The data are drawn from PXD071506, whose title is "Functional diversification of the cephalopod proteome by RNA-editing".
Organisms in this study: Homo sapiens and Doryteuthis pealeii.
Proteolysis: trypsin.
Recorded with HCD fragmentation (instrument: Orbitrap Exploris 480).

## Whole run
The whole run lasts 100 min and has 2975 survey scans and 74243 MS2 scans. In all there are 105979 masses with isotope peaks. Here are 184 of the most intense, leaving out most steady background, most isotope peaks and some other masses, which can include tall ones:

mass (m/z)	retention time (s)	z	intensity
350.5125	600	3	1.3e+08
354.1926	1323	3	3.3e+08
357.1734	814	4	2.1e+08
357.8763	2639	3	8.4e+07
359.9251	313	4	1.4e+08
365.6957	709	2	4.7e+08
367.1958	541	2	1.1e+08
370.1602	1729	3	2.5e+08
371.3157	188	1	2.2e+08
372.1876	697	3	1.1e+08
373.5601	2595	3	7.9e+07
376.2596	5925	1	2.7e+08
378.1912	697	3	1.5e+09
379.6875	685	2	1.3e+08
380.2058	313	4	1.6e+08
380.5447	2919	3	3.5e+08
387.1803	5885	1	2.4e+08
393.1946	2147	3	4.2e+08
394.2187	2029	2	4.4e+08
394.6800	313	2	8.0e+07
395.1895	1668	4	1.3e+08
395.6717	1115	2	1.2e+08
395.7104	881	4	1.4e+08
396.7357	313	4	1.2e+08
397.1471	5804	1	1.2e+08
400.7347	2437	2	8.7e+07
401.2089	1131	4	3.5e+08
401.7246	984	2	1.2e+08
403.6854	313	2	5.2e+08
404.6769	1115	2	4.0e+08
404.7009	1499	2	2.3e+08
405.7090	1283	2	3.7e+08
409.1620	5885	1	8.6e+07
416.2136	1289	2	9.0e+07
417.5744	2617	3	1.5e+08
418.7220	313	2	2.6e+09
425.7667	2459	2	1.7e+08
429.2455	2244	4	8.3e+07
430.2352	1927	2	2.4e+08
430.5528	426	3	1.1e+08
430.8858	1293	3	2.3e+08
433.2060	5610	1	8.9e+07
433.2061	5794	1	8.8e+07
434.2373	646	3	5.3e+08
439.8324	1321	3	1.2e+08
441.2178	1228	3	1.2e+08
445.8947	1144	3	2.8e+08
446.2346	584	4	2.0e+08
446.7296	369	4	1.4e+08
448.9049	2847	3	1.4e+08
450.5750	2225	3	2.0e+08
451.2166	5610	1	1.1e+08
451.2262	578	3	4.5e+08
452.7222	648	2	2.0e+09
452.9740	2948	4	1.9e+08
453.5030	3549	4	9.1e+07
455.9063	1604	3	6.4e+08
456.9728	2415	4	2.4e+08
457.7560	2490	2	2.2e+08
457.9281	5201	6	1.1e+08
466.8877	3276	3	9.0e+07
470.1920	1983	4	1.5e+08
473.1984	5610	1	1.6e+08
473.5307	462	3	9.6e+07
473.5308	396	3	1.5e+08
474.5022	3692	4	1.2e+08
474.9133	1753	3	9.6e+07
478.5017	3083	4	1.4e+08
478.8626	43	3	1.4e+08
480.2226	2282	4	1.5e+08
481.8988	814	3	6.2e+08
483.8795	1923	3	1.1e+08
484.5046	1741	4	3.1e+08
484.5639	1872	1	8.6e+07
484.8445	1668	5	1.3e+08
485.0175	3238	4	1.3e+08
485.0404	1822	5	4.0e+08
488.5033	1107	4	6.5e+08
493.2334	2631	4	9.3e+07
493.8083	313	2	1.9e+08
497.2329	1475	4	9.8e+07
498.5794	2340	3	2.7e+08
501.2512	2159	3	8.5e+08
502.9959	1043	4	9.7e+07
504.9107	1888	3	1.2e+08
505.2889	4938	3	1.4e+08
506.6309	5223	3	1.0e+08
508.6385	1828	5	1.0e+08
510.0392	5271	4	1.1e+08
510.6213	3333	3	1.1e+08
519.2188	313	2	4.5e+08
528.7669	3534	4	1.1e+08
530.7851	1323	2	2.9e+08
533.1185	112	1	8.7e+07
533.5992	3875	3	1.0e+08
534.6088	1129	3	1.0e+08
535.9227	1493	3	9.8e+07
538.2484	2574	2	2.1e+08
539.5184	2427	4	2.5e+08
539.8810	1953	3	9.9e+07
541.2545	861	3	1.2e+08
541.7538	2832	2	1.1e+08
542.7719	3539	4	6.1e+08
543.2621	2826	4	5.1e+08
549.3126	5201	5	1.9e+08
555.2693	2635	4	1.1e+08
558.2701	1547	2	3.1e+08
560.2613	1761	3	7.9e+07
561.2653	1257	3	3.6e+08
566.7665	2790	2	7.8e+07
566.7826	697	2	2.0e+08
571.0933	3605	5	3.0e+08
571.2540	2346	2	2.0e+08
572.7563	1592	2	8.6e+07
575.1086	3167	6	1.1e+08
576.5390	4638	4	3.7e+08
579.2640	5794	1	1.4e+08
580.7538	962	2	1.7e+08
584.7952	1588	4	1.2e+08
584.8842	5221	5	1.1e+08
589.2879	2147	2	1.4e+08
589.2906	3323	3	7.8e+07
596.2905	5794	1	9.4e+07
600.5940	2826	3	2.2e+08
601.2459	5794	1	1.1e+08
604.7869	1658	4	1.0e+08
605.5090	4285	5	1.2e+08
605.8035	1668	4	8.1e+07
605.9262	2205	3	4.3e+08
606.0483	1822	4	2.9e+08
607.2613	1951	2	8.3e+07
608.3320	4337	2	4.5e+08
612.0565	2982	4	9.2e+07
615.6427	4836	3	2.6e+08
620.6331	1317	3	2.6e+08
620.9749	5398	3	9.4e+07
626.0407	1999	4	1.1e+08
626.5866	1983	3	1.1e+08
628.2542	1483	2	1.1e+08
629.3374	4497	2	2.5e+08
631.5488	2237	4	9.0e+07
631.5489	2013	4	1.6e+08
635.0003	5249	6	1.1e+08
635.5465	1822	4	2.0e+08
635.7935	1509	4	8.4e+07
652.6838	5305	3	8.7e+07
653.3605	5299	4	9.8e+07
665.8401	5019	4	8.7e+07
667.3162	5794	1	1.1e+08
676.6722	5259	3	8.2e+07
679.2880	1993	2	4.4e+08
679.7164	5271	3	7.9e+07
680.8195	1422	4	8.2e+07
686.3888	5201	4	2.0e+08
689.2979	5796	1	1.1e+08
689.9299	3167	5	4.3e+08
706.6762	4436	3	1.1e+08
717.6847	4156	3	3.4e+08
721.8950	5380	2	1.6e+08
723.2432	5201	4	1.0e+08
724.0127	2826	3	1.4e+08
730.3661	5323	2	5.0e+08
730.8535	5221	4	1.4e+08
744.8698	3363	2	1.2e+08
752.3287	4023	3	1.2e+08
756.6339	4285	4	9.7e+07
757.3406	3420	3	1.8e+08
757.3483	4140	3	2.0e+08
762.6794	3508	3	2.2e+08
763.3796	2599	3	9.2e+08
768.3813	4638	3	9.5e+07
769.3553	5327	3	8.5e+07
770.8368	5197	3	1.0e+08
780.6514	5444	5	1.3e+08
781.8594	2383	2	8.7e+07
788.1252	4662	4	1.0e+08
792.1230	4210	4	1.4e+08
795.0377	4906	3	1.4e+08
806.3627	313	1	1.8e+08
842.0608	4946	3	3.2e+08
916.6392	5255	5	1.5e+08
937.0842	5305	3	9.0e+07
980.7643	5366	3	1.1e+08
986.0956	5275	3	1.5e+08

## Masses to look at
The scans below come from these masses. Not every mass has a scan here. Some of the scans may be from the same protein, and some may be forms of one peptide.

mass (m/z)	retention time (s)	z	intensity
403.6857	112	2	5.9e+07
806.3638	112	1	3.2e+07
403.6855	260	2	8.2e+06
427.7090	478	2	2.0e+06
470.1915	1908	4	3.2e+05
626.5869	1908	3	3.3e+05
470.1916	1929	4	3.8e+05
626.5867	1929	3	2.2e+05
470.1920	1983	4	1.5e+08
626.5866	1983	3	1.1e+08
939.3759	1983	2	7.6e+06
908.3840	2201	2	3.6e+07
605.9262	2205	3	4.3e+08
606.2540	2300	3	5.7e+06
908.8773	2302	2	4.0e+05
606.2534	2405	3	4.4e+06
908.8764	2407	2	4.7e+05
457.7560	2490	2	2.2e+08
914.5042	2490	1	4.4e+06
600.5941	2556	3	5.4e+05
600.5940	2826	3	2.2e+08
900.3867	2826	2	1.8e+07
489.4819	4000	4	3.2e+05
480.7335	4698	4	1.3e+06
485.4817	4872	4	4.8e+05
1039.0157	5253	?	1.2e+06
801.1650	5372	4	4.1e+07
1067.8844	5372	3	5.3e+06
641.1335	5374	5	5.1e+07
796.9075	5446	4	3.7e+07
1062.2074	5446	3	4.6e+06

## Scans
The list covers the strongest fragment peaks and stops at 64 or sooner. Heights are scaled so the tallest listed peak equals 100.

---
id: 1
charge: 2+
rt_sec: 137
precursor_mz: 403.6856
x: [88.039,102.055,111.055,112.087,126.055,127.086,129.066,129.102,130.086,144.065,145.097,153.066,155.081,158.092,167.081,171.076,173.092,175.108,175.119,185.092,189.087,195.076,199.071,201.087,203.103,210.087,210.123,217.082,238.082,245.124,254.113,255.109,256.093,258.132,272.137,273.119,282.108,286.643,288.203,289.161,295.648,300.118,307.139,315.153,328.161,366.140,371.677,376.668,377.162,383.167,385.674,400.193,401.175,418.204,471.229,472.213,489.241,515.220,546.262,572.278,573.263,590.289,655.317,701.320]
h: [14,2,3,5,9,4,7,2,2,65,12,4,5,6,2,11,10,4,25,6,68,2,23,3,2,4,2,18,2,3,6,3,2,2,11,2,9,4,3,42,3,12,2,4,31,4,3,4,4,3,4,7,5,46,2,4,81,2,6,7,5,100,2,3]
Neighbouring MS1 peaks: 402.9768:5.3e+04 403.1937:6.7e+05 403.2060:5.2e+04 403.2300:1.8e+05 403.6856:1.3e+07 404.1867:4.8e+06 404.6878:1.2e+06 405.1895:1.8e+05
Peak annotations: a1 (88.039); imm(E) (102.055); imm(R-NH3) (112.087); int. TA-CO (145.097); int. TA-H2O (155.081); y1-NH3 (158.092); int. TA (173.092); int. TT-CO (175.108); y1 (175.119); int. TT-H2O (185.092); a2 (189.087); b2-H2O (199.071); int. AE (201.087); int. TT (203.103); b2 (217.082); y4(2+) (245.124); y2-NH3 (272.137); y5-H2O(2+) (286.643); y2 (289.161); y5(2+) (295.648); b3-H2O (300.118); y3-H2O (400.193); y3-NH3 (401.175); y3 (418.204); y4-H2O (471.229); y4-NH3 (472.213); y4 (489.241); y5-H2O (572.278); y5-NH3 (573.263); y5 (590.289)
Rank 1: DTTAENR 99%

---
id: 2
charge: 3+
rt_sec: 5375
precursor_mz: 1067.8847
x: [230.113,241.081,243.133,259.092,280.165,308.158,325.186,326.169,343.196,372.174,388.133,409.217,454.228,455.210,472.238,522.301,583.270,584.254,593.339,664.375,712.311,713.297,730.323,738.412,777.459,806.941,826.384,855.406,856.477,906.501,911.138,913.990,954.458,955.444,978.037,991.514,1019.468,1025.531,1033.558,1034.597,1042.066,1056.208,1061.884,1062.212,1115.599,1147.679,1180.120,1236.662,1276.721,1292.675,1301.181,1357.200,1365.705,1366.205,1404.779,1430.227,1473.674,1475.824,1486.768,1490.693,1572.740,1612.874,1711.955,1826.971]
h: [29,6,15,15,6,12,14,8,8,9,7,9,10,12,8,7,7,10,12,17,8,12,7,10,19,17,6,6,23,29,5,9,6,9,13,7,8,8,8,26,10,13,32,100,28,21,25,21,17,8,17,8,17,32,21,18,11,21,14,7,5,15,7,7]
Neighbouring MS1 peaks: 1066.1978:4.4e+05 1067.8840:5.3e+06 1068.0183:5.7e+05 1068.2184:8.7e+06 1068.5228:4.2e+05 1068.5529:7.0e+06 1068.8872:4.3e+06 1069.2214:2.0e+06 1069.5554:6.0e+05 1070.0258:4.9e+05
Peak annotations: b2 (230.113); int. EE-H2O (241.081); int. LE (243.133); int. EE (259.092); b3-H2O (325.186); b3-NH3 (326.169); b3 (343.196); int. LEE (372.174); int. EEE (388.133); y3 (409.217); b4-H2O (454.228); b4-NH3 (455.210); b4 (472.238); y4 (522.301); b5-H2O (583.270); b5-NH3 (584.254); y5 (593.339); y6 (664.375); b6-H2O (712.311); b6-NH3 (713.297); b6 (730.323); y13(2+) (738.412); y7 (777.459); y14(2+) (806.941); b7-NH3 (826.384); b14-NH3(2+) (855.406); y15(2+) (856.477); y8 (906.501); y16(2+) (913.990); y17(2+) (978.037); y25(3+) (991.514); b17-NH3(2+) (1019.468); y18-NH3(2+) (1033.558); y9 (1034.597); y18(2+) (1042.066); precursor-H2O(3+) (1061.884); precursor-NH3(3+) (1062.212); y19(2+) (1115.599); y10 (1147.679); y20(2+) (1180.120); y21(2+) (1236.662); y11 (1276.721); y22-NH3(2+) (1292.675); y22(2+) (1301.181); y23-NH3(2+) (1357.200); y23(2+) (1365.705); y23(2+) M+1 (1366.205); y12 (1404.779); y24(2+) (1430.227); b12-NH3 (1473.674); y13 (1475.824); y25(2+) (1486.768); b12 (1490.693); b13-NH3 (1572.740); y14 (1612.874); y15 (1711.955); y16 (1826.971)
Rank 1: QTLEEELEFQKDVHAQELKELAALAYR 99%

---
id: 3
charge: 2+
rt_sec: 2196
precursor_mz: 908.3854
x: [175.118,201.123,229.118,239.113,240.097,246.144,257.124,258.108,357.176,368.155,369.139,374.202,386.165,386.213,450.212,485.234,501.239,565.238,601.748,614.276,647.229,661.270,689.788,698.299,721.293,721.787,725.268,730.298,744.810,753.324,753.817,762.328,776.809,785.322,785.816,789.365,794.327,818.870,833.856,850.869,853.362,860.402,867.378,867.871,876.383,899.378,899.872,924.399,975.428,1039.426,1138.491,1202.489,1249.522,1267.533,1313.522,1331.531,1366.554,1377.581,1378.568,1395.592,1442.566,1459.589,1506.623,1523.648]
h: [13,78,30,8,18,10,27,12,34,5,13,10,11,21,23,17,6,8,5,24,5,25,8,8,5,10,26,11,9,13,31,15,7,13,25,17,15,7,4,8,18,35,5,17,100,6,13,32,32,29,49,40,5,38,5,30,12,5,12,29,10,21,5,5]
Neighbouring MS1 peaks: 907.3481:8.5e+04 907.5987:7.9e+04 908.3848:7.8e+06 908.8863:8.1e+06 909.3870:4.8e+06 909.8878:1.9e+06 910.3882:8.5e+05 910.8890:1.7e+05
Peak annotations: y1 (175.118); a2 (201.123); b2 (229.118); int. QE-H2O (240.097); int. QQ (257.124); int. QE (258.108); b3 (357.176); int. QQE-H2O (368.155); int. QQE (386.165); y3-CH4SO (386.213); y3 (450.212); b4 (485.234); y4-CH4SO (501.239); y4 (565.238); y9(2+) (601.748); b5 (614.276); y5-CH4SO (661.270); y11-CH4SO(2+) (698.299); y11-H2O(2+) (721.293); y11-NH3(2+) (721.787); y5 (725.268); y11(2+) (730.298); y12-CH4SO(2+) (762.328); y12-H2O(2+) (785.322); y12-NH3(2+) (785.816); y6-CH4SO (789.365); y12(2+) (794.327); y13-CH4SO(2+) (818.870); y13(2+) (850.869); y6 (853.362); y7-CH4SO (860.402); precursor-CH4SO(2+) (876.383); precursor-H2O(2+) (899.378); precursor-NH3(2+) (899.872); y7 (924.399); y8-CH4SO (975.428); y8 (1039.426); y9-CH4SO (1138.491); y9 (1202.489); y10-CH4SO (1267.533); y10-H2O (1313.522); y10 (1331.531); b11 (1366.554); y11-CH4SO (1395.592); y11-NH3 (1442.566); y11 (1459.589); y12-CH4SO (1523.648)
Rank 1: DIQQEYDAKC(+57.02)DQM(+15.99)R 99%

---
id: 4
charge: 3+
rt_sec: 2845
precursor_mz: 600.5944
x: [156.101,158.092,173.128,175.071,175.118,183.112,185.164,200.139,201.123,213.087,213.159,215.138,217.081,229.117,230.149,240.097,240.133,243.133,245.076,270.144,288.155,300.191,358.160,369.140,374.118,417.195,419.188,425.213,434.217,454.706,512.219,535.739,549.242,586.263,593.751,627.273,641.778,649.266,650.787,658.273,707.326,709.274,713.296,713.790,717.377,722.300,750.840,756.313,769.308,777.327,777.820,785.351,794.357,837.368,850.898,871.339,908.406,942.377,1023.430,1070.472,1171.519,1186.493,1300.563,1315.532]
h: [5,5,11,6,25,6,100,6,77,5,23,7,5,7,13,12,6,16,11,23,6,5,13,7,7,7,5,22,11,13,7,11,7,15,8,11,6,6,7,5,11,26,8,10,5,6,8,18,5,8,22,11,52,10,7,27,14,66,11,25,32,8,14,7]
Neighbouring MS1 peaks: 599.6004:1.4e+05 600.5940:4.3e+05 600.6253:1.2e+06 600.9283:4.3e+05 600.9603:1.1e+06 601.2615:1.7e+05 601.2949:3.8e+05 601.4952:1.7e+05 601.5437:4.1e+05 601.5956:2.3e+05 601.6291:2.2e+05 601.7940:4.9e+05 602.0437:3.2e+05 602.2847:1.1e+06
Against scan 3, the neutral mass is about 15.99 Da lighter. Recurring here: that scan's b2 and y1. Shifted by that mass: scan 3's y3 to 434.217, y4 to 549.242, y5 to 709.274, y6 to 837.368, y7 to 908.406.
Peak annotations: y1-NH3 (158.092); y1 (175.118); a2 (201.123); b2 (229.117); y6(2+) (419.188); y3 (434.217); y7(2+) (454.706); y8(2+) (512.219); y4 (549.242); y9(2+) (593.751); y10-H2O(2+) (649.266); y10(2+) (658.273); y5 (709.274); y11-H2O(2+) (713.296); y11-NH3(2+) (713.790); y11(2+) (722.300); y12-NH3(2+) (777.820); y6 (837.368); y7 (908.406); y8 (1023.430); y9 (1186.493); y10 (1315.532)
Rank 1: DIQQEYDAKC(+57.02)DQMR 99%

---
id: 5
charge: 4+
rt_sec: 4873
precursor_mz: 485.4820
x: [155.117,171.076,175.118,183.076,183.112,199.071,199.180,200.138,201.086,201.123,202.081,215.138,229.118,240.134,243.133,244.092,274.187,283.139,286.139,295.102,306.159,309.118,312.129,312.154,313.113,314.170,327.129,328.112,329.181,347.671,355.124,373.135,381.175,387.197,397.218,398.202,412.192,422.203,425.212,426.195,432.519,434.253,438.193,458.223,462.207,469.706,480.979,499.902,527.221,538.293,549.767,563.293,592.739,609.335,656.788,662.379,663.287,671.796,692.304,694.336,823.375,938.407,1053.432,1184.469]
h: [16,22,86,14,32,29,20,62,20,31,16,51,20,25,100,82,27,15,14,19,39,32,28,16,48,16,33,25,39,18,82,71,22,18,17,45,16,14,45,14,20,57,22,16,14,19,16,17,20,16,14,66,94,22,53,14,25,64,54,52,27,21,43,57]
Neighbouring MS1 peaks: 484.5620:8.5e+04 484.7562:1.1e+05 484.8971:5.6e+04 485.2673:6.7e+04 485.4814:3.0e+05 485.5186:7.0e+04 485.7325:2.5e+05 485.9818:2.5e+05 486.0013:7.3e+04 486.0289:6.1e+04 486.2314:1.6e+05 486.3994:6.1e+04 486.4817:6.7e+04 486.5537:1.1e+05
Peak annotations: y1 (175.118); b2-NH3 (199.071); int. AK (200.138); int. SN (202.081); y2 (306.159); b3-H2O (312.129); b3-NH3 (313.113); y5(2+) (347.671); y6(2+) (412.192); b4-H2O (425.212); b4-NH3 (426.195); y3 (434.253); y10(3+) (438.193); y7(2+) (469.706); precursor-H2O(4+) (480.979); y8(2+) (527.221); b5-H2O (538.293); b10-H2O(2+) (549.767); y4 (563.293); y9(2+) (592.739); b6-H2O (609.335); y10(2+) (656.788); y11(2+) (692.304); y5 (694.336); y6 (823.375); y7 (938.407); y8 (1053.432); y9 (1184.469)
Rank 1: QSNILAKMN(+0.98)DEMEKMR 99%

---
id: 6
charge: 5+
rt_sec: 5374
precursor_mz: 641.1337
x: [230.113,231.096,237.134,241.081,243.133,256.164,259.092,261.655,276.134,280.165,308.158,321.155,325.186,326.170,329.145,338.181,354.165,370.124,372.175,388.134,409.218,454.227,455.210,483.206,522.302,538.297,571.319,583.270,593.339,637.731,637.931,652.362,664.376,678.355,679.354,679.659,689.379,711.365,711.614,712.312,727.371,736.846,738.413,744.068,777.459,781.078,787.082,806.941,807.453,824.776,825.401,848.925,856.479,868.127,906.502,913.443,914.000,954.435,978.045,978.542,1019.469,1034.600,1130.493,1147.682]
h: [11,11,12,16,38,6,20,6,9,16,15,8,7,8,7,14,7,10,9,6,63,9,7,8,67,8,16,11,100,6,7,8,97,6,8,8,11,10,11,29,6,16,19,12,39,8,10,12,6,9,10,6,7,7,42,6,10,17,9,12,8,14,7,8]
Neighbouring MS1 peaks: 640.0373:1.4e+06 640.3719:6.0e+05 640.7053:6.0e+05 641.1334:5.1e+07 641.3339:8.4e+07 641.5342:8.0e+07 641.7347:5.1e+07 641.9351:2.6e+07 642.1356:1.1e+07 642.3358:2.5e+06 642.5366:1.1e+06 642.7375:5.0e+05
Same neutral mass as scan 2, in a different charge state and at about the same time. The peaks in common include scan 2's y7, y8, y9, y10, y13(2+), y14(2+), y15(2+) and y17(2+).
Peak annotations: b2 (230.113); int. EE-CO (231.096); int. VH (237.134); int. EE-H2O (241.081); int. LE (243.133); int. LAA (256.164); int. EE (259.092); y4(2+) (261.655); int. FQ (276.134); y2-NH3 (321.155); b3-H2O (325.186); b3-NH3 (326.170); int. AQE (329.145); y2 (338.181); int. LEE-H2O (354.165); int. EEE-H2O (370.124); int. LEE (372.175); int. EEE (388.134); y3 (409.218); b4-H2O (454.227); b4-NH3 (455.210); y4 (522.302); y14(3+) (538.297); y15(3+) (571.319); b5-H2O (583.270); y5 (593.339); precursor-NH3(5+) (637.731); precursor-NH3(5+) M+1 (637.931); y17(3+) (652.362); y6 (664.376); b6-H2O (712.312); b12-H2O(2+) (736.846); y13(2+) (738.413); y19(3+) (744.068); y7 (777.459); y20(3+) (787.082); y14(2+) (806.941); y21(3+) (824.776); b7-H2O (825.401); y15(2+) (856.479); y8 (906.502); b8-H2O (954.435); y17(2+) (978.045); y17(2+) M+1 (978.542); b17-NH3(2+) (1019.469); y9 (1034.600); y10 (1147.682)
Rank 1: QTLEEELEFQKDVHAQELKELAALAYR 99%

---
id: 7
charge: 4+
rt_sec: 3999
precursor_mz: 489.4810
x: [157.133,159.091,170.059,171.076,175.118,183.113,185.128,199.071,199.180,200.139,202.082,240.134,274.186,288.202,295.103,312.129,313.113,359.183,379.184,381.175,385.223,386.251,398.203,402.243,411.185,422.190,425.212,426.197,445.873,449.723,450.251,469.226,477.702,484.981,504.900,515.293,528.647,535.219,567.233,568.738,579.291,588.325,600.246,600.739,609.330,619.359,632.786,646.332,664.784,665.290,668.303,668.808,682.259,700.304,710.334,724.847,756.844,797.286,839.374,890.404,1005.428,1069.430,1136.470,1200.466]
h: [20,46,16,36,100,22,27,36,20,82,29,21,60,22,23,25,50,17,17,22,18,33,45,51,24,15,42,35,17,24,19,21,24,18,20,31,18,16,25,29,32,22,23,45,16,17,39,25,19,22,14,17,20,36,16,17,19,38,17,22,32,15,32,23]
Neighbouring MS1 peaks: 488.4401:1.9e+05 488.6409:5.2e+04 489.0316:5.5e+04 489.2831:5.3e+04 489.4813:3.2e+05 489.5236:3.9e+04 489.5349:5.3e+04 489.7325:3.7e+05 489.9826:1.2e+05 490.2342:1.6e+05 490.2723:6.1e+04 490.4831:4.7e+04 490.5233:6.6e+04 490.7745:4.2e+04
Against scan 5, the neutral mass is about 16.00 Da heavier. Recurring here: scan 5's y1. Shifted by that mass, divided by the ion's charge: that scan's y3 to 450.251, y4 to 579.291, y5 to 710.334, y6 to 839.374, y7(2+) to 477.702.
Peak annotations: y1 (175.118); b2-NH3 (199.071); b3-H2O (312.129); b3-NH3 (313.113); y3-CH4SO (386.251); y6-H2O(2+) (411.185); b4-H2O (425.212); b4-NH3 (426.197); y3 (450.251); y7(2+) (477.702); precursor-H2O(4+) (484.981); y12(3+) (504.900); y4-CH4SO (515.293); y8(2+) (535.219); y9-CH4SO(2+) (568.738); y4 (579.291); y9(2+) (600.739); b6-H2O (609.330); y10-CH4SO(2+) (632.786); y5-CH4SO (646.332); y10(2+) (664.784); y10(2+) M+1 (665.290); y11-CH4SO(2+) (668.303); y11-CH4SO(2+) M+1 (668.808); y11(2+) (700.304); y5 (710.334); y12-CH4SO(2+) (724.847); y12(2+) (756.844); y6 (839.374); y7-CH4SO (890.404); y8-CH4SO (1005.428); y8 (1069.430); y9-CH4SO (1136.470); y9 (1200.466)
Rank 1: QSNILAKMN(+0.98)DEMEKM(+15.99)R 98%

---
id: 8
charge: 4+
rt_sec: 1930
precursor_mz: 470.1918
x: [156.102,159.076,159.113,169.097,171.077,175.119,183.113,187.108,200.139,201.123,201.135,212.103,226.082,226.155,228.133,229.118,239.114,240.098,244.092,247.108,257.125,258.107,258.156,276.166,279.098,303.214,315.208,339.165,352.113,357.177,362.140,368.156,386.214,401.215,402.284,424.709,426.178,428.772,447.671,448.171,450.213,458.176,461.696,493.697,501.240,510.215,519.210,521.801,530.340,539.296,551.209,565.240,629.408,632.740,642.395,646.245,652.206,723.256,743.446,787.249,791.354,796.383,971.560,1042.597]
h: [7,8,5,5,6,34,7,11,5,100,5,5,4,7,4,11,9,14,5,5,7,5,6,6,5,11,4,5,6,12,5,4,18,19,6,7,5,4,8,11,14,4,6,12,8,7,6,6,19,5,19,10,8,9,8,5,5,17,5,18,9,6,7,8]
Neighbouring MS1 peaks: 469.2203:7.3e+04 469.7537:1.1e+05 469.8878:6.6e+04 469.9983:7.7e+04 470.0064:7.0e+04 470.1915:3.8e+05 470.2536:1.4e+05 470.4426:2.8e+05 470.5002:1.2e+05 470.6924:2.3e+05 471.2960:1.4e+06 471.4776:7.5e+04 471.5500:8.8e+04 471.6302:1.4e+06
Against scan 3, the neutral mass is about 61.98 Da heavier. Recurring here: scan 3's b2, b3, y1, y3 and y4. Shifted by that mass, divided by the ion's charge: scan 3's y5 to 787.249, y9(2+) to 632.740.
Peak annotations: y1 (175.119); a2 (201.123); b2 (229.118); y2-CH4SO (258.156); b3-H2O (339.165); b3 (357.177); y3-CH4SO (386.214); y6-CH4SO(2+) (426.178); y3 (450.213); y6(2+) (458.176); y7-CH4SO(2+) (461.696); y7(2+) (493.697); y4-CH4SO (501.240); y8-CH4SO(2+) (519.210); y8(2+) (551.209); y4 (565.240); y9(2+) (632.740); y5-CH4SO (723.256); y5 (787.249)
Rank 1: DIQQEYDAKC(+119.00)DQM(+15.99)R 90%

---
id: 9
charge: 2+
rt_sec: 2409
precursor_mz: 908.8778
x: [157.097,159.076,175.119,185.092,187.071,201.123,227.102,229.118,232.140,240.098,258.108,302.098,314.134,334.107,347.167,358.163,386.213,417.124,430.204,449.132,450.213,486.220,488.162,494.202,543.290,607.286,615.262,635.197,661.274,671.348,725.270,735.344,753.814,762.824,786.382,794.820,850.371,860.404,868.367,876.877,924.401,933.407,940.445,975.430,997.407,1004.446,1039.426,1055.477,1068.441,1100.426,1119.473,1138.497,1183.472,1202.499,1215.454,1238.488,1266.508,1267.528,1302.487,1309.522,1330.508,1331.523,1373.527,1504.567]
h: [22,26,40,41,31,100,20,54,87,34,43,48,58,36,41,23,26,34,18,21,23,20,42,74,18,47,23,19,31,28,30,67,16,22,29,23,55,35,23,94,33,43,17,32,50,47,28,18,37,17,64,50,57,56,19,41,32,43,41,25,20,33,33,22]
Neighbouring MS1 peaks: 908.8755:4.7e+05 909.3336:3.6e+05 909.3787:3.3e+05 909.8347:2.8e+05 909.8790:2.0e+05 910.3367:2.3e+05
Compared with scan 3, this peptide measures about 0.98 Da heavier. Recurring here: scan 3's b2, y1, y3, y5, y7, y8, y9 and y10. Shifted by that mass, divided by the ion's charge: scan 3's b3 to 358.163, b4 to 486.220, b5 to 615.262, y12(2+) to 794.820.
Peak annotations: y1 (175.119); a2 (201.123); b2 (229.118); b3 (358.163); y3-CH4SO (386.213); y3 (450.213); b4 (486.220); b5 (615.262); y5-CH4SO (661.274); y5 (725.270); y12-CH4SO(2+) (762.824); y12(2+) (794.820); y7-CH4SO (860.404); precursor-CH4SO(2+) (876.877); y7 (924.401); y8-CH4SO (975.430); y8 (1039.426); y9-CH4SO (1138.497); y9 (1202.499); y10-CH4SO (1267.528); y10 (1331.523)
Rank 1: DIQ(+0.98)QEYDAKC(+57.02)DQM(+15.99)R 95%

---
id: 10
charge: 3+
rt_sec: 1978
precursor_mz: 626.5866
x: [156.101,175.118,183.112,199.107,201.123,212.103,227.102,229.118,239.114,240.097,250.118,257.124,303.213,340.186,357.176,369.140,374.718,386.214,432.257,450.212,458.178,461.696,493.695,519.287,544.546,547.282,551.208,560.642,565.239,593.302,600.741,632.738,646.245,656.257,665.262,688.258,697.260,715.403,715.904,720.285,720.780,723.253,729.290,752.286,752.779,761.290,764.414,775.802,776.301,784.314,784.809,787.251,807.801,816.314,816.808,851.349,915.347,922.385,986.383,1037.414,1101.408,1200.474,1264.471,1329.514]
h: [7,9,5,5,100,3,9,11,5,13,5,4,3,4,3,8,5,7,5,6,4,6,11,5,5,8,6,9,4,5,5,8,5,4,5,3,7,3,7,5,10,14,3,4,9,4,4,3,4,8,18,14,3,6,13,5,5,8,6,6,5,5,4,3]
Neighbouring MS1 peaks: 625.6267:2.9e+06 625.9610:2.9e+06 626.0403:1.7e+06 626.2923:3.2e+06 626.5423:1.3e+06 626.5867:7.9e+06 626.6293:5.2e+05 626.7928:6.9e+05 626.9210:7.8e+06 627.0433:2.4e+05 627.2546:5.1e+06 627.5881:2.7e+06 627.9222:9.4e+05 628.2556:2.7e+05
Same neutral mass as scan 8, at another charge. Shared peaks include that scan's y1, y3, y4, y5, y6(2+), y7(2+), y8(2+) and y9(2+).
Peak annotations: y1 (175.118); a2 (201.123); b2 (229.118); int. QQ (257.124); b3 (357.176); y3-CH4SO (386.214); y3 (450.212); y6(2+) (458.178); y7-CH4SO(2+) (461.696); y7(2+) (493.695); y8(2+) (551.208); y4 (565.239); y9-CH4SO(2+) (600.741); y9(2+) (632.738); y10-CH4SO(2+) (665.262); y10-H2O(2+) (688.258); y10(2+) (697.260); y5-CH4SO (723.253); y11-CH4SO(2+) (729.290); y11-H2O(2+) (752.286); y11-NH3(2+) (752.779); y11(2+) (761.290); y5 (787.251); y12-H2O(2+) (816.314); y12-NH3(2+) (816.808); y6-CH4SO (851.349); y6 (915.347); y7-CH4SO (922.385); y7 (986.383); y8-CH4SO (1037.414); y8 (1101.408); y9-CH4SO (1200.474); y9 (1264.471); y10-CH4SO (1329.514)
Rank 1: DIQQEYDAKC(+119.00)DQM(+15.99)R 90%

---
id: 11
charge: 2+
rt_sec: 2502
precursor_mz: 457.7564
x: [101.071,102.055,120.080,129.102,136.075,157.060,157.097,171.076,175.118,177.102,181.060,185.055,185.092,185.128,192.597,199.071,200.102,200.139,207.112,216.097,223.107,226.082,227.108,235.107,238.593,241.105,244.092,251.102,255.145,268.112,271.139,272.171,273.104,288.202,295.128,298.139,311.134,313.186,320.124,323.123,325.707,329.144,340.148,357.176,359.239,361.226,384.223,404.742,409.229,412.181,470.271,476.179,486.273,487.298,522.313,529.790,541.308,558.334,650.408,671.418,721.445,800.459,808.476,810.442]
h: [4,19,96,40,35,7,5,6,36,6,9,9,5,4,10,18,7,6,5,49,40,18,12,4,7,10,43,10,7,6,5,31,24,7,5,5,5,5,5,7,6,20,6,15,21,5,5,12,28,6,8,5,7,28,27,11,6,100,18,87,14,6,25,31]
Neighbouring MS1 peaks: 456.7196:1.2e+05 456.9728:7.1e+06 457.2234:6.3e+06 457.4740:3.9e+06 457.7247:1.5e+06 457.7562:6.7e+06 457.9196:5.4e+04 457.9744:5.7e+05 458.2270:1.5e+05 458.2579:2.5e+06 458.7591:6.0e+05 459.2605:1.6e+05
Peak annotations: imm(Q) (101.071); imm(E) (102.055); y1 (175.118); a2 (216.097); b2-H2O (226.082); b2 (244.092); int. AQA (271.139); y2 (288.202); int. LAQ (313.186); b3-NH3 (340.148); b3 (357.176); y3 (359.239); int. LAQA (384.223); y4-NH3 (470.271); y4 (487.298); y5-NH3 (541.308); y5 (558.334); y6 (671.418); y7 (800.459)
Rank 1: NELAQAIR 99%

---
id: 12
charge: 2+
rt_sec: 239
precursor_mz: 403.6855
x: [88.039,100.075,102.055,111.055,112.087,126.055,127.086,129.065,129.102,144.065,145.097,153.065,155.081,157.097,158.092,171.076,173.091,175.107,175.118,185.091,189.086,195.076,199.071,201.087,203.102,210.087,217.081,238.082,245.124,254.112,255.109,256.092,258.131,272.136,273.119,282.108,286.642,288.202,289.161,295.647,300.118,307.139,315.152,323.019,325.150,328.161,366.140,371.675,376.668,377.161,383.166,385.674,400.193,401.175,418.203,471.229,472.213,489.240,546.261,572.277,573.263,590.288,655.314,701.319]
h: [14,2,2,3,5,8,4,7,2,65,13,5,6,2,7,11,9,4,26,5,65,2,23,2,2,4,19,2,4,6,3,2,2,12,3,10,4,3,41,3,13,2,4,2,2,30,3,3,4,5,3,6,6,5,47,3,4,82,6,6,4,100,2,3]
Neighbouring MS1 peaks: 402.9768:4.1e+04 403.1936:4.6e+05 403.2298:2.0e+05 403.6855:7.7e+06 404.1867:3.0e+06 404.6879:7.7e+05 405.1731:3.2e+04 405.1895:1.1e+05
The same precursor as scan 1, but 2 min later. Shared peaks include scan 1's b2, y1, y2, y3, y4, y4(2+), y5 and y5(2+).
Peak annotations: a1 (88.039); imm(E) (102.055); imm(R-NH3) (112.087); int. TA-CO (145.097); int. TA-H2O (155.081); y1-NH3 (158.092); int. TA (173.091); int. TT-CO (175.107); y1 (175.118); int. TT-H2O (185.091); a2 (189.086); b2-H2O (199.071); int. AE (201.087); int. TT (203.102); b2 (217.081); y4(2+) (245.124); y2-NH3 (272.136); y5-H2O(2+) (286.642); y2 (289.161); y5(2+) (295.647); b3-H2O (300.118); y3-H2O (400.193); y3-NH3 (401.175); y3 (418.203); y4-H2O (471.229); y4-NH3 (472.213); y4 (489.240); y5-H2O (572.277); y5-NH3 (573.263); y5 (590.288)
Rank 1: DTTAENR 99%

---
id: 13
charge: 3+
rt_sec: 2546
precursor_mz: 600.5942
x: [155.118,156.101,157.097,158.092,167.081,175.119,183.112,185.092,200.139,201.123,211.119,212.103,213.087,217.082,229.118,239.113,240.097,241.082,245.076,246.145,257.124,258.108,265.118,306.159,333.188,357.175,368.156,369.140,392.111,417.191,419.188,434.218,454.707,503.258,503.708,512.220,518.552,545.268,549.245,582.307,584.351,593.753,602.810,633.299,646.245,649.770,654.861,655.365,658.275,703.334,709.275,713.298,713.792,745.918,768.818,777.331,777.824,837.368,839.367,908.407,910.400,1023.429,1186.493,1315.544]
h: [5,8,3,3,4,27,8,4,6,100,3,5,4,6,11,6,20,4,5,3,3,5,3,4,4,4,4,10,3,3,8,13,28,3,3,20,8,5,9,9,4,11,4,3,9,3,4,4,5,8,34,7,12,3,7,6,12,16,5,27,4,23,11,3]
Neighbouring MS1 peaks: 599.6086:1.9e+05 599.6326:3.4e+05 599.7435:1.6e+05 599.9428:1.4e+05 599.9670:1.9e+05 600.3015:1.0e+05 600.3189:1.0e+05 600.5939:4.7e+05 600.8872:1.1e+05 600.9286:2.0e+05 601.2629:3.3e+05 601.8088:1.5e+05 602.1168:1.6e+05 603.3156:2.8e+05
The same precursor as scan 4, but 5 min earlier. The peaks in common include scan 4's y7, y7(2+), y8, y8(2+), y9, y9(2+), y10 and y10(2+).
Peak annotations: y1-NH3 (158.092); y1 (175.119); int. AK (200.139); a2 (201.123); b2 (229.118); int. QE-H2O (240.097); int. QQ (257.124); int. QE (258.108); y2 (306.159); b3 (357.175); y3-NH3 (417.191); y6(2+) (419.188); y3 (434.218); y7(2+) (454.707); y8-NH3(2+) (503.708); y8(2+) (512.220); y4 (549.245); y9(2+) (593.753); y10(2+) (658.275); y5 (709.275); y11-H2O(2+) (713.298); y11-NH3(2+) (713.792); b6 (777.331); y12-NH3(2+) (777.824); y6 (837.368); y7 (908.407); y8 (1023.429); y9 (1186.493); y10 (1315.544)
Rank 1: DIQQEYDAKC(+57.02)DQMR 99%

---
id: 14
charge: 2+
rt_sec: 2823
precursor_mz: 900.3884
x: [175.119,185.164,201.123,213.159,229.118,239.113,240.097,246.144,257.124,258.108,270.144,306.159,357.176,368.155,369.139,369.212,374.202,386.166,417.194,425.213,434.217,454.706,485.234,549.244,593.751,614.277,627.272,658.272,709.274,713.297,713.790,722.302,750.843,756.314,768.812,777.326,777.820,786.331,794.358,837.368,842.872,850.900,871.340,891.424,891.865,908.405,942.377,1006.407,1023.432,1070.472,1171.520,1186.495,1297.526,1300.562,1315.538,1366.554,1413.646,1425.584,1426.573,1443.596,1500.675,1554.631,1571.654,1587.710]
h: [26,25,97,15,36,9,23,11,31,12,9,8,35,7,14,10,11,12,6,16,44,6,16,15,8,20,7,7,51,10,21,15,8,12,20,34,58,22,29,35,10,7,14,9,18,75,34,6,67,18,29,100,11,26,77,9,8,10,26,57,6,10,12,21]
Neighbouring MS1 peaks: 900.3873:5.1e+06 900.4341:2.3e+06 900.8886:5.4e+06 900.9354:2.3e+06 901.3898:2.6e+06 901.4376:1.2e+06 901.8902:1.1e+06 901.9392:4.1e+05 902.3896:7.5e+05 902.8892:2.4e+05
The same neutral mass as scan 4, at another charge and at about the same time. Shared peaks include that scan's y7, y7(2+), y8, y9, y9(2+), y10, y10(2+) and y11(2+).
Peak annotations: y1 (175.119); a2 (201.123); b2 (229.118); int. QE-H2O (240.097); int. QQ (257.124); int. QE (258.108); y2 (306.159); b3 (357.176); int. QQE-H2O (368.155); int. QQE (386.166); y3-NH3 (417.194); y3 (434.217); y7(2+) (454.706); b4 (485.234); y4 (549.244); y9(2+) (593.751); b5 (614.277); y10(2+) (658.272); y5 (709.274); y11-H2O(2+) (713.297); y11-NH3(2+) (713.790); y11(2+) (722.302); y12-NH3(2+) (777.820); y12(2+) (786.331); y6 (837.368); y13(2+) (842.872); precursor-NH3(2+) (891.865); y7 (908.405); y8-NH3 (1006.407); y8 (1023.432); y9 (1186.495); y10-H2O (1297.526); y10 (1315.538); b11 (1366.554); y11-H2O (1425.584); y11-NH3 (1426.573); y11 (1443.596); y12-NH3 (1554.631); y12 (1571.654)
Rank 1: DIQQEYDAKC(+57.02)DQMR 99%

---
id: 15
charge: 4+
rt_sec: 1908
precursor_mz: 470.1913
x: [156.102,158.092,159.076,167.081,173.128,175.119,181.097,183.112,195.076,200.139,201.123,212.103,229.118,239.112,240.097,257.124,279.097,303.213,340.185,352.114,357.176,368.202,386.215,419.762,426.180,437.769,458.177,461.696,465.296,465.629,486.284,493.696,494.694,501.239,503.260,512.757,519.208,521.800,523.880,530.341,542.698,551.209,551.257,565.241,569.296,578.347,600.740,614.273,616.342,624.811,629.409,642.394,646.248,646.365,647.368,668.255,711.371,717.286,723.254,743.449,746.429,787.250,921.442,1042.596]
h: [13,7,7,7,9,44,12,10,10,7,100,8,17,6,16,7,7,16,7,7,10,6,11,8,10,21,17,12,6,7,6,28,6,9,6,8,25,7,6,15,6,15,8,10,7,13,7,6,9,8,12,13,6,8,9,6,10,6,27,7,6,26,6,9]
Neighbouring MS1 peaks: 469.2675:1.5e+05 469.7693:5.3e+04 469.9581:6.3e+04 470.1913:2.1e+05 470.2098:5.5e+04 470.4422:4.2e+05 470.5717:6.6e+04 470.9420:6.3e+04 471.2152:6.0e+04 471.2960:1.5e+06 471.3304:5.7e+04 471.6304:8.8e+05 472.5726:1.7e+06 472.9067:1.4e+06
Same neutral mass as scan 10, in a different charge state. Shared peaks include scan 10's b2, b3, y1, y4, y5, y6(2+), y7(2+) and y8(2+).
Peak annotations: y1-NH3 (158.092); y1 (175.119); a2 (201.123); b2 (229.118); b3 (357.176); y3-CH4SO (386.215); y6-CH4SO(2+) (426.180); y6(2+) (458.177); y7-CH4SO(2+) (461.696); y7(2+) (493.696); y4-CH4SO (501.239); y8-CH4SO(2+) (519.208); y8-NH3(2+) (542.698); y8(2+) (551.209); y4 (565.241); b5 (614.273); y5-CH4SO (723.254); y5 (787.250)
Rank 1: DIQQEYDAKC(+119.00)DQM(+15.99)R 90%

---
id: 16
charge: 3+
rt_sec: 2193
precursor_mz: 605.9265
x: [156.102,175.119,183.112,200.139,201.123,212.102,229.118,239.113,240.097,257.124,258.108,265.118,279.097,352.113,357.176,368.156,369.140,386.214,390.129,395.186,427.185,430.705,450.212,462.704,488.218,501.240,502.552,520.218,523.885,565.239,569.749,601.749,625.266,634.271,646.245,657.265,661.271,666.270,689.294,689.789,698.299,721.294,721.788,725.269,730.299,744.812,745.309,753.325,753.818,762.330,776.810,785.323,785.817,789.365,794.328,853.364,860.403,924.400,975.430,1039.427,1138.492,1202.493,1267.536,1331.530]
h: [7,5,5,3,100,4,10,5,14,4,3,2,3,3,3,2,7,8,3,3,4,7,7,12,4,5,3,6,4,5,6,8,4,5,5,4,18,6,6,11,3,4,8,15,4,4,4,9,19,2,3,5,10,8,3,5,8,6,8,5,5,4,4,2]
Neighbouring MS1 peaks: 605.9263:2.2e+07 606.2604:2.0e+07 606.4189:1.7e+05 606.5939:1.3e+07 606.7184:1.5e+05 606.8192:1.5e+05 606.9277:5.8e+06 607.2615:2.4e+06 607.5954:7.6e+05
The same neutral mass as scan 3, in a different charge state and at about the same time. The peaks in common include scan 3's y6, y7, y8, y9, y9(2+), y10, y11(2+) and y12(2+).
Peak annotations: y1 (175.119); int. AK (200.139); a2 (201.123); b2 (229.118); int. QE-H2O (240.097); int. QQ (257.124); int. QE (258.108); int. YD (279.097); b3 (357.176); y3-CH4SO (386.214); y6-CH4SO(2+) (395.186); y6(2+) (427.185); y7-CH4SO(2+) (430.705); y3 (450.212); y7(2+) (462.704); y8-CH4SO(2+) (488.218); y4-CH4SO (501.240); y8(2+) (520.218); y4 (565.239); y9-CH4SO(2+) (569.749); y9(2+) (601.749); y10-CH4SO(2+) (634.271); y10-H2O(2+) (657.265); y5-CH4SO (661.271); y10(2+) (666.270); y11-CH4SO(2+) (698.299); y11-H2O(2+) (721.294); y11-NH3(2+) (721.788); y5 (725.269); y11(2+) (730.299); y12-CH4SO(2+) (762.330); y12-H2O(2+) (785.323); y12-NH3(2+) (785.817); y6-CH4SO (789.365); y12(2+) (794.328); y6 (853.364); y7-CH4SO (860.403); y7 (924.400); y8-CH4SO (975.430); y8 (1039.427); y9-CH4SO (1138.492); y9 (1202.493); y10-CH4SO (1267.536); y10 (1331.530)
Rank 1: DIQQEYDAKC(+57.02)DQM(+15.99)R 99%

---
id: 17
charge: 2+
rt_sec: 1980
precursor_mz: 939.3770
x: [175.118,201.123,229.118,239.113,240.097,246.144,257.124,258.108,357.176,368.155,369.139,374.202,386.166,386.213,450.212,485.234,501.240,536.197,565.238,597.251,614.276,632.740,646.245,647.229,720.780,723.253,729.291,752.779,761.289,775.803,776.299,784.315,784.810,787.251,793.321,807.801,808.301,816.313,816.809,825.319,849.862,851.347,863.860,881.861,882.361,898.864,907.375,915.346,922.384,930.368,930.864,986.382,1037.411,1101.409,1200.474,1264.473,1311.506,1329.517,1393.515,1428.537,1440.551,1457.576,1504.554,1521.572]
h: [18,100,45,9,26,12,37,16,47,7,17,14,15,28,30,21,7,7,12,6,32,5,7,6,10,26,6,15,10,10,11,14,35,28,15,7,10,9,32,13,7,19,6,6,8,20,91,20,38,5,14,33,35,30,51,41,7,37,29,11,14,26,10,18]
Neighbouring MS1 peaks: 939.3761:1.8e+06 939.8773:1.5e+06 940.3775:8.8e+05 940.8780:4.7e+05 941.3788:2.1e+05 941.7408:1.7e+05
Same neutral mass as scan 8, in a different charge state. Recurring here: that scan's b2, b3, y1, y3, y4, y5 and y9(2+).
Peak annotations: y1 (175.118); a2 (201.123); b2 (229.118); int. QE-H2O (240.097); int. QQ (257.124); int. QE (258.108); b3 (357.176); int. QQE-H2O (368.155); int. QQE (386.166); y3-CH4SO (386.213); y3 (450.212); b4 (485.234); y4-CH4SO (501.240); int. QEYD (536.197); y4 (565.238); b5-NH3 (597.251); b5 (614.276); y9(2+) (632.740); y5-CH4SO (723.253); y11-CH4SO(2+) (729.291); y11-NH3(2+) (752.779); y11(2+) (761.289); y5 (787.251); y12-CH4SO(2+) (793.321); y12-H2O(2+) (816.313); y12-NH3(2+) (816.809); y12(2+) (825.319); y13-CH4SO(2+) (849.862); y6-CH4SO (851.347); y13(2+) (881.861); y13(2+) M+1 (882.361); precursor-CH4SO(2+) (907.375); y6 (915.346); y7-CH4SO (922.384); precursor-H2O(2+) (930.368); precursor-NH3(2+) (930.864); y7 (986.382); y8-CH4SO (1037.411); y8 (1101.409); y9-CH4SO (1200.474); y9 (1264.473); y10-CH4SO (1329.517); y10 (1393.515); b11 (1428.537); y11-CH4SO (1457.576); y11-NH3 (1504.554); y11 (1521.572)
Rank 1: DIQQEYDAKC(+119.00)DQM(+15.99)R 90%

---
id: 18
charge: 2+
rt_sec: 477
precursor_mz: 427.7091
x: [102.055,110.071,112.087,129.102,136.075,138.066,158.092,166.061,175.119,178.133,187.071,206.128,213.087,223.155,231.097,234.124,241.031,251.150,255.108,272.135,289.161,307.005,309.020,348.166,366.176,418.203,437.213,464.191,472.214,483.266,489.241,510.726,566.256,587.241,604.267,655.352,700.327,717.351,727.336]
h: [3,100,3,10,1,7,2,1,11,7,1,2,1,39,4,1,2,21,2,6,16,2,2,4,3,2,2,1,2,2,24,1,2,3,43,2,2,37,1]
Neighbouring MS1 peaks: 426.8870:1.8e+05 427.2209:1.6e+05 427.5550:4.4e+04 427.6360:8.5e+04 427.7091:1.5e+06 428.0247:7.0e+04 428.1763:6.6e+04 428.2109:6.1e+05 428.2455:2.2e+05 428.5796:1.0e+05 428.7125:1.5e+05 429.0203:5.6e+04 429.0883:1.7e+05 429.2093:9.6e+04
Peak annotations: imm(E) (102.055); imm(H) (110.071); imm(R-NH3) (112.087); y1-NH3 (158.092); y1 (175.119); int. DA (187.071); a2 (223.155); b2 (251.150); y2-NH3 (272.135); y2 (289.161); b3-H2O (348.166); b3 (366.176); y3 (418.203); b4 (437.213); y4-NH3 (472.214); y4 (489.241); b5 (566.256); y5-NH3 (587.241); y5 (604.267); y6-NH3 (700.327); y6 (717.351)
Rank 1: HLDAENR 99%

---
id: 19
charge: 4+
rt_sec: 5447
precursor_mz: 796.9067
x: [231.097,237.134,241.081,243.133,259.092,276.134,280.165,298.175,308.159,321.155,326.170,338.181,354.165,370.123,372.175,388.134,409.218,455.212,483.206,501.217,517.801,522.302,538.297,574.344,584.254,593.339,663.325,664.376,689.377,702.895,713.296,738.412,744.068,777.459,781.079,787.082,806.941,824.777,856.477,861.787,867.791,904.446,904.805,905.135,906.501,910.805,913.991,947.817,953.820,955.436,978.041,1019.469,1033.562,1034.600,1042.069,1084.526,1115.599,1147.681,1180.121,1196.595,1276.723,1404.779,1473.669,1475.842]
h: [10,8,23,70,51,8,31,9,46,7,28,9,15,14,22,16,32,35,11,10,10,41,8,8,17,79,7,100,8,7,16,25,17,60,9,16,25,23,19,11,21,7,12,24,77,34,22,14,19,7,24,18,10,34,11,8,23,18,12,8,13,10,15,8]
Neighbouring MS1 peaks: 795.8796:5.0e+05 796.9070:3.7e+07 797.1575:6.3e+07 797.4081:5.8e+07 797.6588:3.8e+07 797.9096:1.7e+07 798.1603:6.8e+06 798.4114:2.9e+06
Against scan 6, this peptide measures about 17.03 Da lighter. Shared peaks include scan 6's y13(2+), y14(2+), y14(3+), y15(2+), y17(2+), y19(3+), y20(3+) and y21(3+).
Peak annotations: int. EE-CO (231.097); int. VH (237.134); int. EE-H2O (241.081); int. LE (243.133); int. EE (259.092); int. FQ (276.134); a3 (298.175); b3-H2O (308.159); y2-NH3 (321.155); b3 (326.170); y2 (338.181); int. LEE-H2O (354.165); int. EEE-H2O (370.123); int. LEE (372.175); int. EEE (388.134); y3 (409.218); b4 (455.212); int. LEEE (501.217); y9(2+) (517.801); y4 (522.302); y14(3+) (538.297); y10(2+) (574.344); b5 (584.254); y5 (593.339); y6 (664.376); y12(2+) (702.895); b6 (713.296); y13(2+) (738.412); y19(3+) (744.068); y7 (777.459); y20(3+) (787.082); y14(2+) (806.941); y21(3+) (824.777); y15(2+) (856.477); y22(3+) (867.791); y8 (906.501); y23(3+) (910.805); y16(2+) (913.991); y24(3+) (953.820); y17(2+) (978.041); b17(2+) (1019.469); y9 (1034.600); y18(2+) (1042.069); y19(2+) (1115.599); y10 (1147.681); y20(2+) (1180.121); y11 (1276.723); y12 (1404.779); b12 (1473.669)
Rank 1: (-17.03)-QTLEEELEFQKDVHAQELKELAALAYR 99%

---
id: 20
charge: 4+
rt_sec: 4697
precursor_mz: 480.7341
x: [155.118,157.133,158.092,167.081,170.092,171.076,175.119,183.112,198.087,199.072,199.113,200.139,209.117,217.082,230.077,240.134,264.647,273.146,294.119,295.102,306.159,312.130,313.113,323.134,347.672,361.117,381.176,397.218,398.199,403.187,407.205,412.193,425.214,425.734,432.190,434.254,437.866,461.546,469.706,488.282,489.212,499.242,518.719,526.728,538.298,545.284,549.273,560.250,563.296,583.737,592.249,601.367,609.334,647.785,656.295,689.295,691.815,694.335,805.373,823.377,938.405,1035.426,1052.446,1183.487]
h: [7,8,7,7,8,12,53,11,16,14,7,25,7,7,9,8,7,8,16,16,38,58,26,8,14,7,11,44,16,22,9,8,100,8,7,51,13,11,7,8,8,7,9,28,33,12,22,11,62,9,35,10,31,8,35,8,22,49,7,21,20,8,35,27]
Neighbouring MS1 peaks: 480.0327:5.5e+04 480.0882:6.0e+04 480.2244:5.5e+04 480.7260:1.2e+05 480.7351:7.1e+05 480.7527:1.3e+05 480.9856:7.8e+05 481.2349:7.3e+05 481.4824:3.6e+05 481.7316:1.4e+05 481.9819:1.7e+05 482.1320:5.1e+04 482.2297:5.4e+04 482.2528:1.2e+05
Compared with scan 5, the neutral mass is about 18.99 Da lighter. The peaks in common include scan 5's y3, y4, y5, y5(2+), y6, y6(2+), y7 and y7(2+).
Peak annotations: y1-NH3 (158.092); a2 (170.092); y1 (175.119); b2 (198.087); int. AK (200.139); y3-NH3(2+) (209.117); int. ND (230.077); y4-H2O(2+) (273.146); b3-H2O (294.119); b3-NH3 (295.102); y2 (306.159); b3 (312.130); y5(2+) (347.672); int. MND (361.117); a4 (397.218); y6-H2O(2+) (403.187); b4-H2O (407.205); y6(2+) (412.193); b4 (425.214); b8-H2O(2+) (425.734); y3 (434.254); y10(3+) (437.866); y11(3+) (461.546); y7(2+) (469.706); int. KMND (489.212); y12(3+) (499.242); y8(2+) (526.728); b5 (538.298); y4-H2O (545.284); b10(2+) (549.273); y4 (563.296); y9-NH3(2+) (583.737); y9(2+) (592.249); b6 (609.334); y10-NH3(2+) (647.785); y10(2+) (656.295); y11(2+) (691.815); y5 (694.335); y6-H2O (805.373); y6 (823.377); y7 (938.405); y8-NH3 (1035.426); y8 (1052.446); y9 (1183.487)
Rank 1: QS(-18.01)NILAKMNDEMEKMR 75%

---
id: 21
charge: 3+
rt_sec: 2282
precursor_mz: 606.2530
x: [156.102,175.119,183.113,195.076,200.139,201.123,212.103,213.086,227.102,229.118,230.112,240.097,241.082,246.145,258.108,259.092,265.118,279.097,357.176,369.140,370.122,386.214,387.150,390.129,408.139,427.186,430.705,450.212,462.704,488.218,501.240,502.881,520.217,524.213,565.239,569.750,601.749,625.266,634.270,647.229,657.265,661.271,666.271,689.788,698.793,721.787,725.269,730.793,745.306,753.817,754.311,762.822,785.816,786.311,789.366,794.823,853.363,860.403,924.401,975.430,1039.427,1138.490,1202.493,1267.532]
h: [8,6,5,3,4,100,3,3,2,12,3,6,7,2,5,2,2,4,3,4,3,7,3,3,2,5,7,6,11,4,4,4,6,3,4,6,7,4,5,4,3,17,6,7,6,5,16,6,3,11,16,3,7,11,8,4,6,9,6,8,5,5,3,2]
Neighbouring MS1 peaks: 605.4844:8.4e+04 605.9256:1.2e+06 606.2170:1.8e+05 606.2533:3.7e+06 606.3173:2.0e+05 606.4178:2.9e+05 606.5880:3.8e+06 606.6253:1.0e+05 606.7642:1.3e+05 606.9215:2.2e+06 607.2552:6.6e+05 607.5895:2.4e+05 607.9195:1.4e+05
Same neutral mass as scan 9, at another charge, but 2 min earlier. A modification may sit on another residue here, which would move the fragments between the two sites. Recurring here: that scan's b2, y1, y3, y5, y7, y8, y9 and y12(2+).
Peak annotations: y1 (175.119); int. AK (200.139); a2 (201.123); b2 (229.118); int. QQ(+0.98)-CO (230.112); int. Q(+0.98)E-H2O (241.082); int. QQ(+0.98) (258.108); int. Q(+0.98)E (259.092); int. YD (279.097); b3 (357.176); int. QQ(+0.98)E-H2O (369.140); y3-CH4SO (386.214); int. QQ(+0.98)E (387.150); int. EYD-H2O (390.129); int. EYD (408.139); y6(2+) (427.186); y7-CH4SO(2+) (430.705); y3 (450.212); y7(2+) (462.704); y8-CH4SO(2+) (488.218); y4-CH4SO (501.240); y8(2+) (520.217); y4 (565.239); y9-CH4SO(2+) (569.750); y9(2+) (601.749); y10-CH4SO(2+) (634.270); y10-H2O(2+) (657.265); y5-CH4SO (661.271); y10(2+) (666.271); y11-CH4SO(2+) (698.793); y11-H2O(2+) (721.787); y5 (725.269); y11(2+) (730.793); y12-CH4SO(2+) (762.822); y12-H2O(2+) (785.816); y12-NH3(2+) (786.311); y6-CH4SO (789.366); y12(2+) (794.823); y6 (853.363); y7-CH4SO (860.403); y7 (924.401); y8-CH4SO (975.430); y8 (1039.427); y9-CH4SO (1138.490); y9 (1202.493); y10-CH4SO (1267.532)
Rank 1: DIQQ(+0.98)EYDAKC(+57.02)DQM(+15.99)R 98%

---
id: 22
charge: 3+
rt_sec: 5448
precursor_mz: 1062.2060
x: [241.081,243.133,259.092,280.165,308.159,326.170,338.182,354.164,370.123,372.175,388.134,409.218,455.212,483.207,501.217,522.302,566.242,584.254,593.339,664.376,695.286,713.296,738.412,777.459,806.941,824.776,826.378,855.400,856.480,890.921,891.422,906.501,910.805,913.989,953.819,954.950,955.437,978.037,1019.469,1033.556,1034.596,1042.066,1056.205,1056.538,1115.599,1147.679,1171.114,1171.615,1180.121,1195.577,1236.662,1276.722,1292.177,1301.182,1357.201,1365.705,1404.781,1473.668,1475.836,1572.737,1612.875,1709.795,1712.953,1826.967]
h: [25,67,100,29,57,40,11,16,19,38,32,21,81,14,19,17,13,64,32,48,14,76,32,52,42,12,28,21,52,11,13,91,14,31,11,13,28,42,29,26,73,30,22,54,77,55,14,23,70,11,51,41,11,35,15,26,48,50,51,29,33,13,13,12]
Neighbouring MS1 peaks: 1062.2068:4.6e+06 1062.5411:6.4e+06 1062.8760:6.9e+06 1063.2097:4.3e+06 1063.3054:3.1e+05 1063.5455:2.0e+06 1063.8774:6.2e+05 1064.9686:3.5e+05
The same neutral mass as scan 19, at another charge and at about the same time. Shared peaks include that scan's y14(2+), y15(2+), y16(2+), y17(2+), y18(2+), y19(2+), y20(2+) and y24(3+).
Peak annotations: int. EE-H2O (241.081); int. LE (243.133); int. EE (259.092); b3-H2O (308.159); b3 (326.170); y2 (338.182); int. LEE-H2O (354.164); int. EEE-H2O (370.123); int. LEE (372.175); int. EEE (388.134); y3 (409.218); b4 (455.212); int. LEEE (501.217); y4 (522.302); b5-H2O (566.242); b5 (584.254); y5 (593.339); y6 (664.376); b6-H2O (695.286); b6 (713.296); y13(2+) (738.412); y7 (777.459); y14(2+) (806.941); b7 (826.378); b14(2+) (855.400); y15(2+) (856.480); b15(2+) (890.921); b15(2+) M+1 (891.422); y8 (906.501); y16(2+) (913.989); y24(3+) (953.819); b16(2+) (954.950); y17(2+) (978.037); b17(2+) (1019.469); y18-NH3(2+) (1033.556); y9 (1034.596); y18(2+) (1042.066); precursor-H2O(3+) (1056.205); precursor-NH3(3+) (1056.538); y19(2+) (1115.599); y10 (1147.679); y20-H2O(2+) (1171.114); y20-NH3(2+) (1171.615); y20(2+) (1180.121); b20-H2O(2+) (1195.577); y21(2+) (1236.662); y11 (1276.722); y22-H2O(2+) (1292.177); y22(2+) (1301.182); y23-NH3(2+) (1357.201); y23(2+) (1365.705); y12 (1404.781); b12 (1473.668); b13 (1572.737); y14 (1612.875); b14 (1709.795); y16 (1826.967)
Rank 1: (-17.03)-QTLEEELEFQKDVHAQELKELAALAYR 99%

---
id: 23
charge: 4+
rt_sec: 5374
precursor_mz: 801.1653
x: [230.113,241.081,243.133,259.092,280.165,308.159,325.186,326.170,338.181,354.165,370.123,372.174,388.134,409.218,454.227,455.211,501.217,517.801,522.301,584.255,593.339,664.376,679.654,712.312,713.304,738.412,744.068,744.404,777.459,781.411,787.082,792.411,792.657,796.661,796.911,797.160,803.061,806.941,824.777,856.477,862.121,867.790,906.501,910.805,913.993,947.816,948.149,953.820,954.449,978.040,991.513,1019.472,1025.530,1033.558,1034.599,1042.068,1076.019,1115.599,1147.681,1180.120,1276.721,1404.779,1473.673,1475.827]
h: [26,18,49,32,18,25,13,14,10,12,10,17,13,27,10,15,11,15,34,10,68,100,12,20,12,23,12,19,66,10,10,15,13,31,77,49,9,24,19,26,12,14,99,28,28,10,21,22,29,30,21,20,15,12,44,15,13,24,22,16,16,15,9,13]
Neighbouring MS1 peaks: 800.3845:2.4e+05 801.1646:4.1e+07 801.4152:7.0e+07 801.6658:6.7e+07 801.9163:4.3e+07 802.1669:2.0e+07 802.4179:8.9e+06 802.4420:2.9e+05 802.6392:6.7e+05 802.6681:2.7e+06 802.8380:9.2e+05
Same neutral mass as scan 6, in a different charge state and at about the same time. Shared peaks include that scan's y10, y13(2+), y14(2+), y15(2+), y17(2+), y19(3+), y20(3+) and y21(3+).
Peak annotations: b2 (230.113); int. EE-H2O (241.081); int. LE (243.133); int. EE (259.092); b3-H2O (325.186); b3-NH3 (326.170); y2 (338.181); int. LEE-H2O (354.165); int. EEE-H2O (370.123); int. LEE (372.174); int. EEE (388.134); y3 (409.218); b4-H2O (454.227); b4-NH3 (455.211); int. LEEE (501.217); y9(2+) (517.801); y4 (522.301); b5-NH3 (584.255); y5 (593.339); y6 (664.376); b6-H2O (712.312); b6-NH3 (713.304); y13(2+) (738.412); y19(3+) (744.068); y19(3+) M+1 (744.404); y7 (777.459); y20(3+) (787.082); precursor-H2O(4+) (796.661); precursor-NH3(4+) (796.911); precursor-NH3(4+) M+1 (797.160); y14(2+) (806.941); y21(3+) (824.777); y15(2+) (856.477); y22(3+) (867.790); y8 (906.501); y23(3+) (910.805); y16(2+) (913.993); y24(3+) (953.820); y17(2+) (978.040); y25(3+) (991.513); b17-NH3(2+) (1019.472); y18-NH3(2+) (1033.558); y9 (1034.599); y18(2+) (1042.068); b18-NH3(2+) (1076.019); y19(2+) (1115.599); y10 (1147.681); y20(2+) (1180.120); y11 (1276.721); y12 (1404.779); b12-NH3 (1473.673); y13 (1475.827)
Rank 1: QTLEEELEFQKDVHAQELKELAALAYR 99%

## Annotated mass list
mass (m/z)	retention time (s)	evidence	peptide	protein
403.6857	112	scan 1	DTTAENR	70 kDa neurofilament protein (Q01241)
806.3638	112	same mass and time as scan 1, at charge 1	DTTAENR	70 kDa neurofilament protein (Q01241)
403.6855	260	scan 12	DTTAENR	70 kDa neurofilament protein (Q01241)
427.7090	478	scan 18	HLDAENR	70 kDa neurofilament protein (Q01241)
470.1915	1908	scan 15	DIQQEYDAKC(+119.00)DQM(+15.99)R	70 kDa neurofilament protein (Q01241)
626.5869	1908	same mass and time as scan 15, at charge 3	DIQQEYDAKC(+119.00)DQM(+15.99)R	70 kDa neurofilament protein (Q01241)
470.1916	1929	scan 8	DIQQEYDAKC(+119.00)DQM(+15.99)R	70 kDa neurofilament protein (Q01241)
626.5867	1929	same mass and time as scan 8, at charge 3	DIQQEYDAKC(+119.00)DQM(+15.99)R	70 kDa neurofilament protein (Q01241)
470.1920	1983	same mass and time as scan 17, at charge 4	DIQQEYDAKC(+119.00)DQM(+15.99)R	70 kDa neurofilament protein (Q01241)
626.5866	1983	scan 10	DIQQEYDAKC(+119.00)DQM(+15.99)R	70 kDa neurofilament protein (Q01241)
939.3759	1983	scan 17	DIQQEYDAKC(+119.00)DQM(+15.99)R	70 kDa neurofilament protein (Q01241)
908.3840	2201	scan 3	DIQQEYDAKC(+57.02)DQM(+15.99)R	70 kDa neurofilament protein (Q01241)
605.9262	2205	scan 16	DIQQEYDAKC(+57.02)DQM(+15.99)R	70 kDa neurofilament protein (Q01241)
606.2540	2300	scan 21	DIQQ(+0.98)EYDAKC(+57.02)DQM(+15.99)R	70 kDa neurofilament protein (Q01241)
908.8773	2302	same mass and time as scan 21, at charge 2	DIQQ(+0.98)EYDAKC(+57.02)DQM(+15.99)R	70 kDa neurofilament protein (Q01241)
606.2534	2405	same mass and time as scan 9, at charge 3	DIQ(+0.98)QEYDAKC(+57.02)DQM(+15.99)R	70 kDa neurofilament protein (Q01241)
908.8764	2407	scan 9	DIQ(+0.98)QEYDAKC(+57.02)DQM(+15.99)R	70 kDa neurofilament protein (Q01241)
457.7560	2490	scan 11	NELAQAIR	70 kDa neurofilament protein (Q01241)
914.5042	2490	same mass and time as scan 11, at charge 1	NELAQAIR	70 kDa neurofilament protein (Q01241)
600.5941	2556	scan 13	DIQQEYDAKC(+57.02)DQMR	70 kDa neurofilament protein (Q01241)
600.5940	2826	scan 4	DIQQEYDAKC(+57.02)DQMR	70 kDa neurofilament protein (Q01241)
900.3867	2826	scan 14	DIQQEYDAKC(+57.02)DQMR	70 kDa neurofilament protein (Q01241)
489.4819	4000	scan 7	QSNILAKMN(+0.98)DEMEKM(+15.99)R	70 kDa neurofilament protein (Q01241)
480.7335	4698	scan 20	QS(-18.01)NILAKMNDEMEKMR (uncertain)	70 kDa neurofilament protein (Q01241), if the peptide is right
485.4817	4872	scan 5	QSNILAKMN(+0.98)DEMEKMR	70 kDa neurofilament protein (Q01241)
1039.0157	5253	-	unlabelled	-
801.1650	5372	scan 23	QTLEEELEFQKDVHAQELKELAALAYR	70 kDa neurofilament protein (Q01241)
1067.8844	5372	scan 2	QTLEEELEFQKDVHAQELKELAALAYR	70 kDa neurofilament protein (Q01241)
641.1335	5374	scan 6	QTLEEELEFQKDVHAQELKELAALAYR	70 kDa neurofilament protein (Q01241)
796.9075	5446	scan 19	(-17.03)-QTLEEELEFQKDVHAQELKELAALAYR	70 kDa neurofilament protein (Q01241)
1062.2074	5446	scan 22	(-17.03)-QTLEEELEFQKDVHAQELKELAALAYR	70 kDa neurofilament protein (Q01241)

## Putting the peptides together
- Scans 1, 2, 3, 4, 5, 6, 7, 8, 9, 10, 11, 12, 13, 14, 15, 16, 17, 18, 19, 21, 22 and 23: 6 peptides of 70 kDa neurofilament protein (Q01241, Doryteuthis pealeii). These scans cover residues 230-245, 255-261, 263-296 and 301-322 of its 615 residues. Scan 20 may belong here too.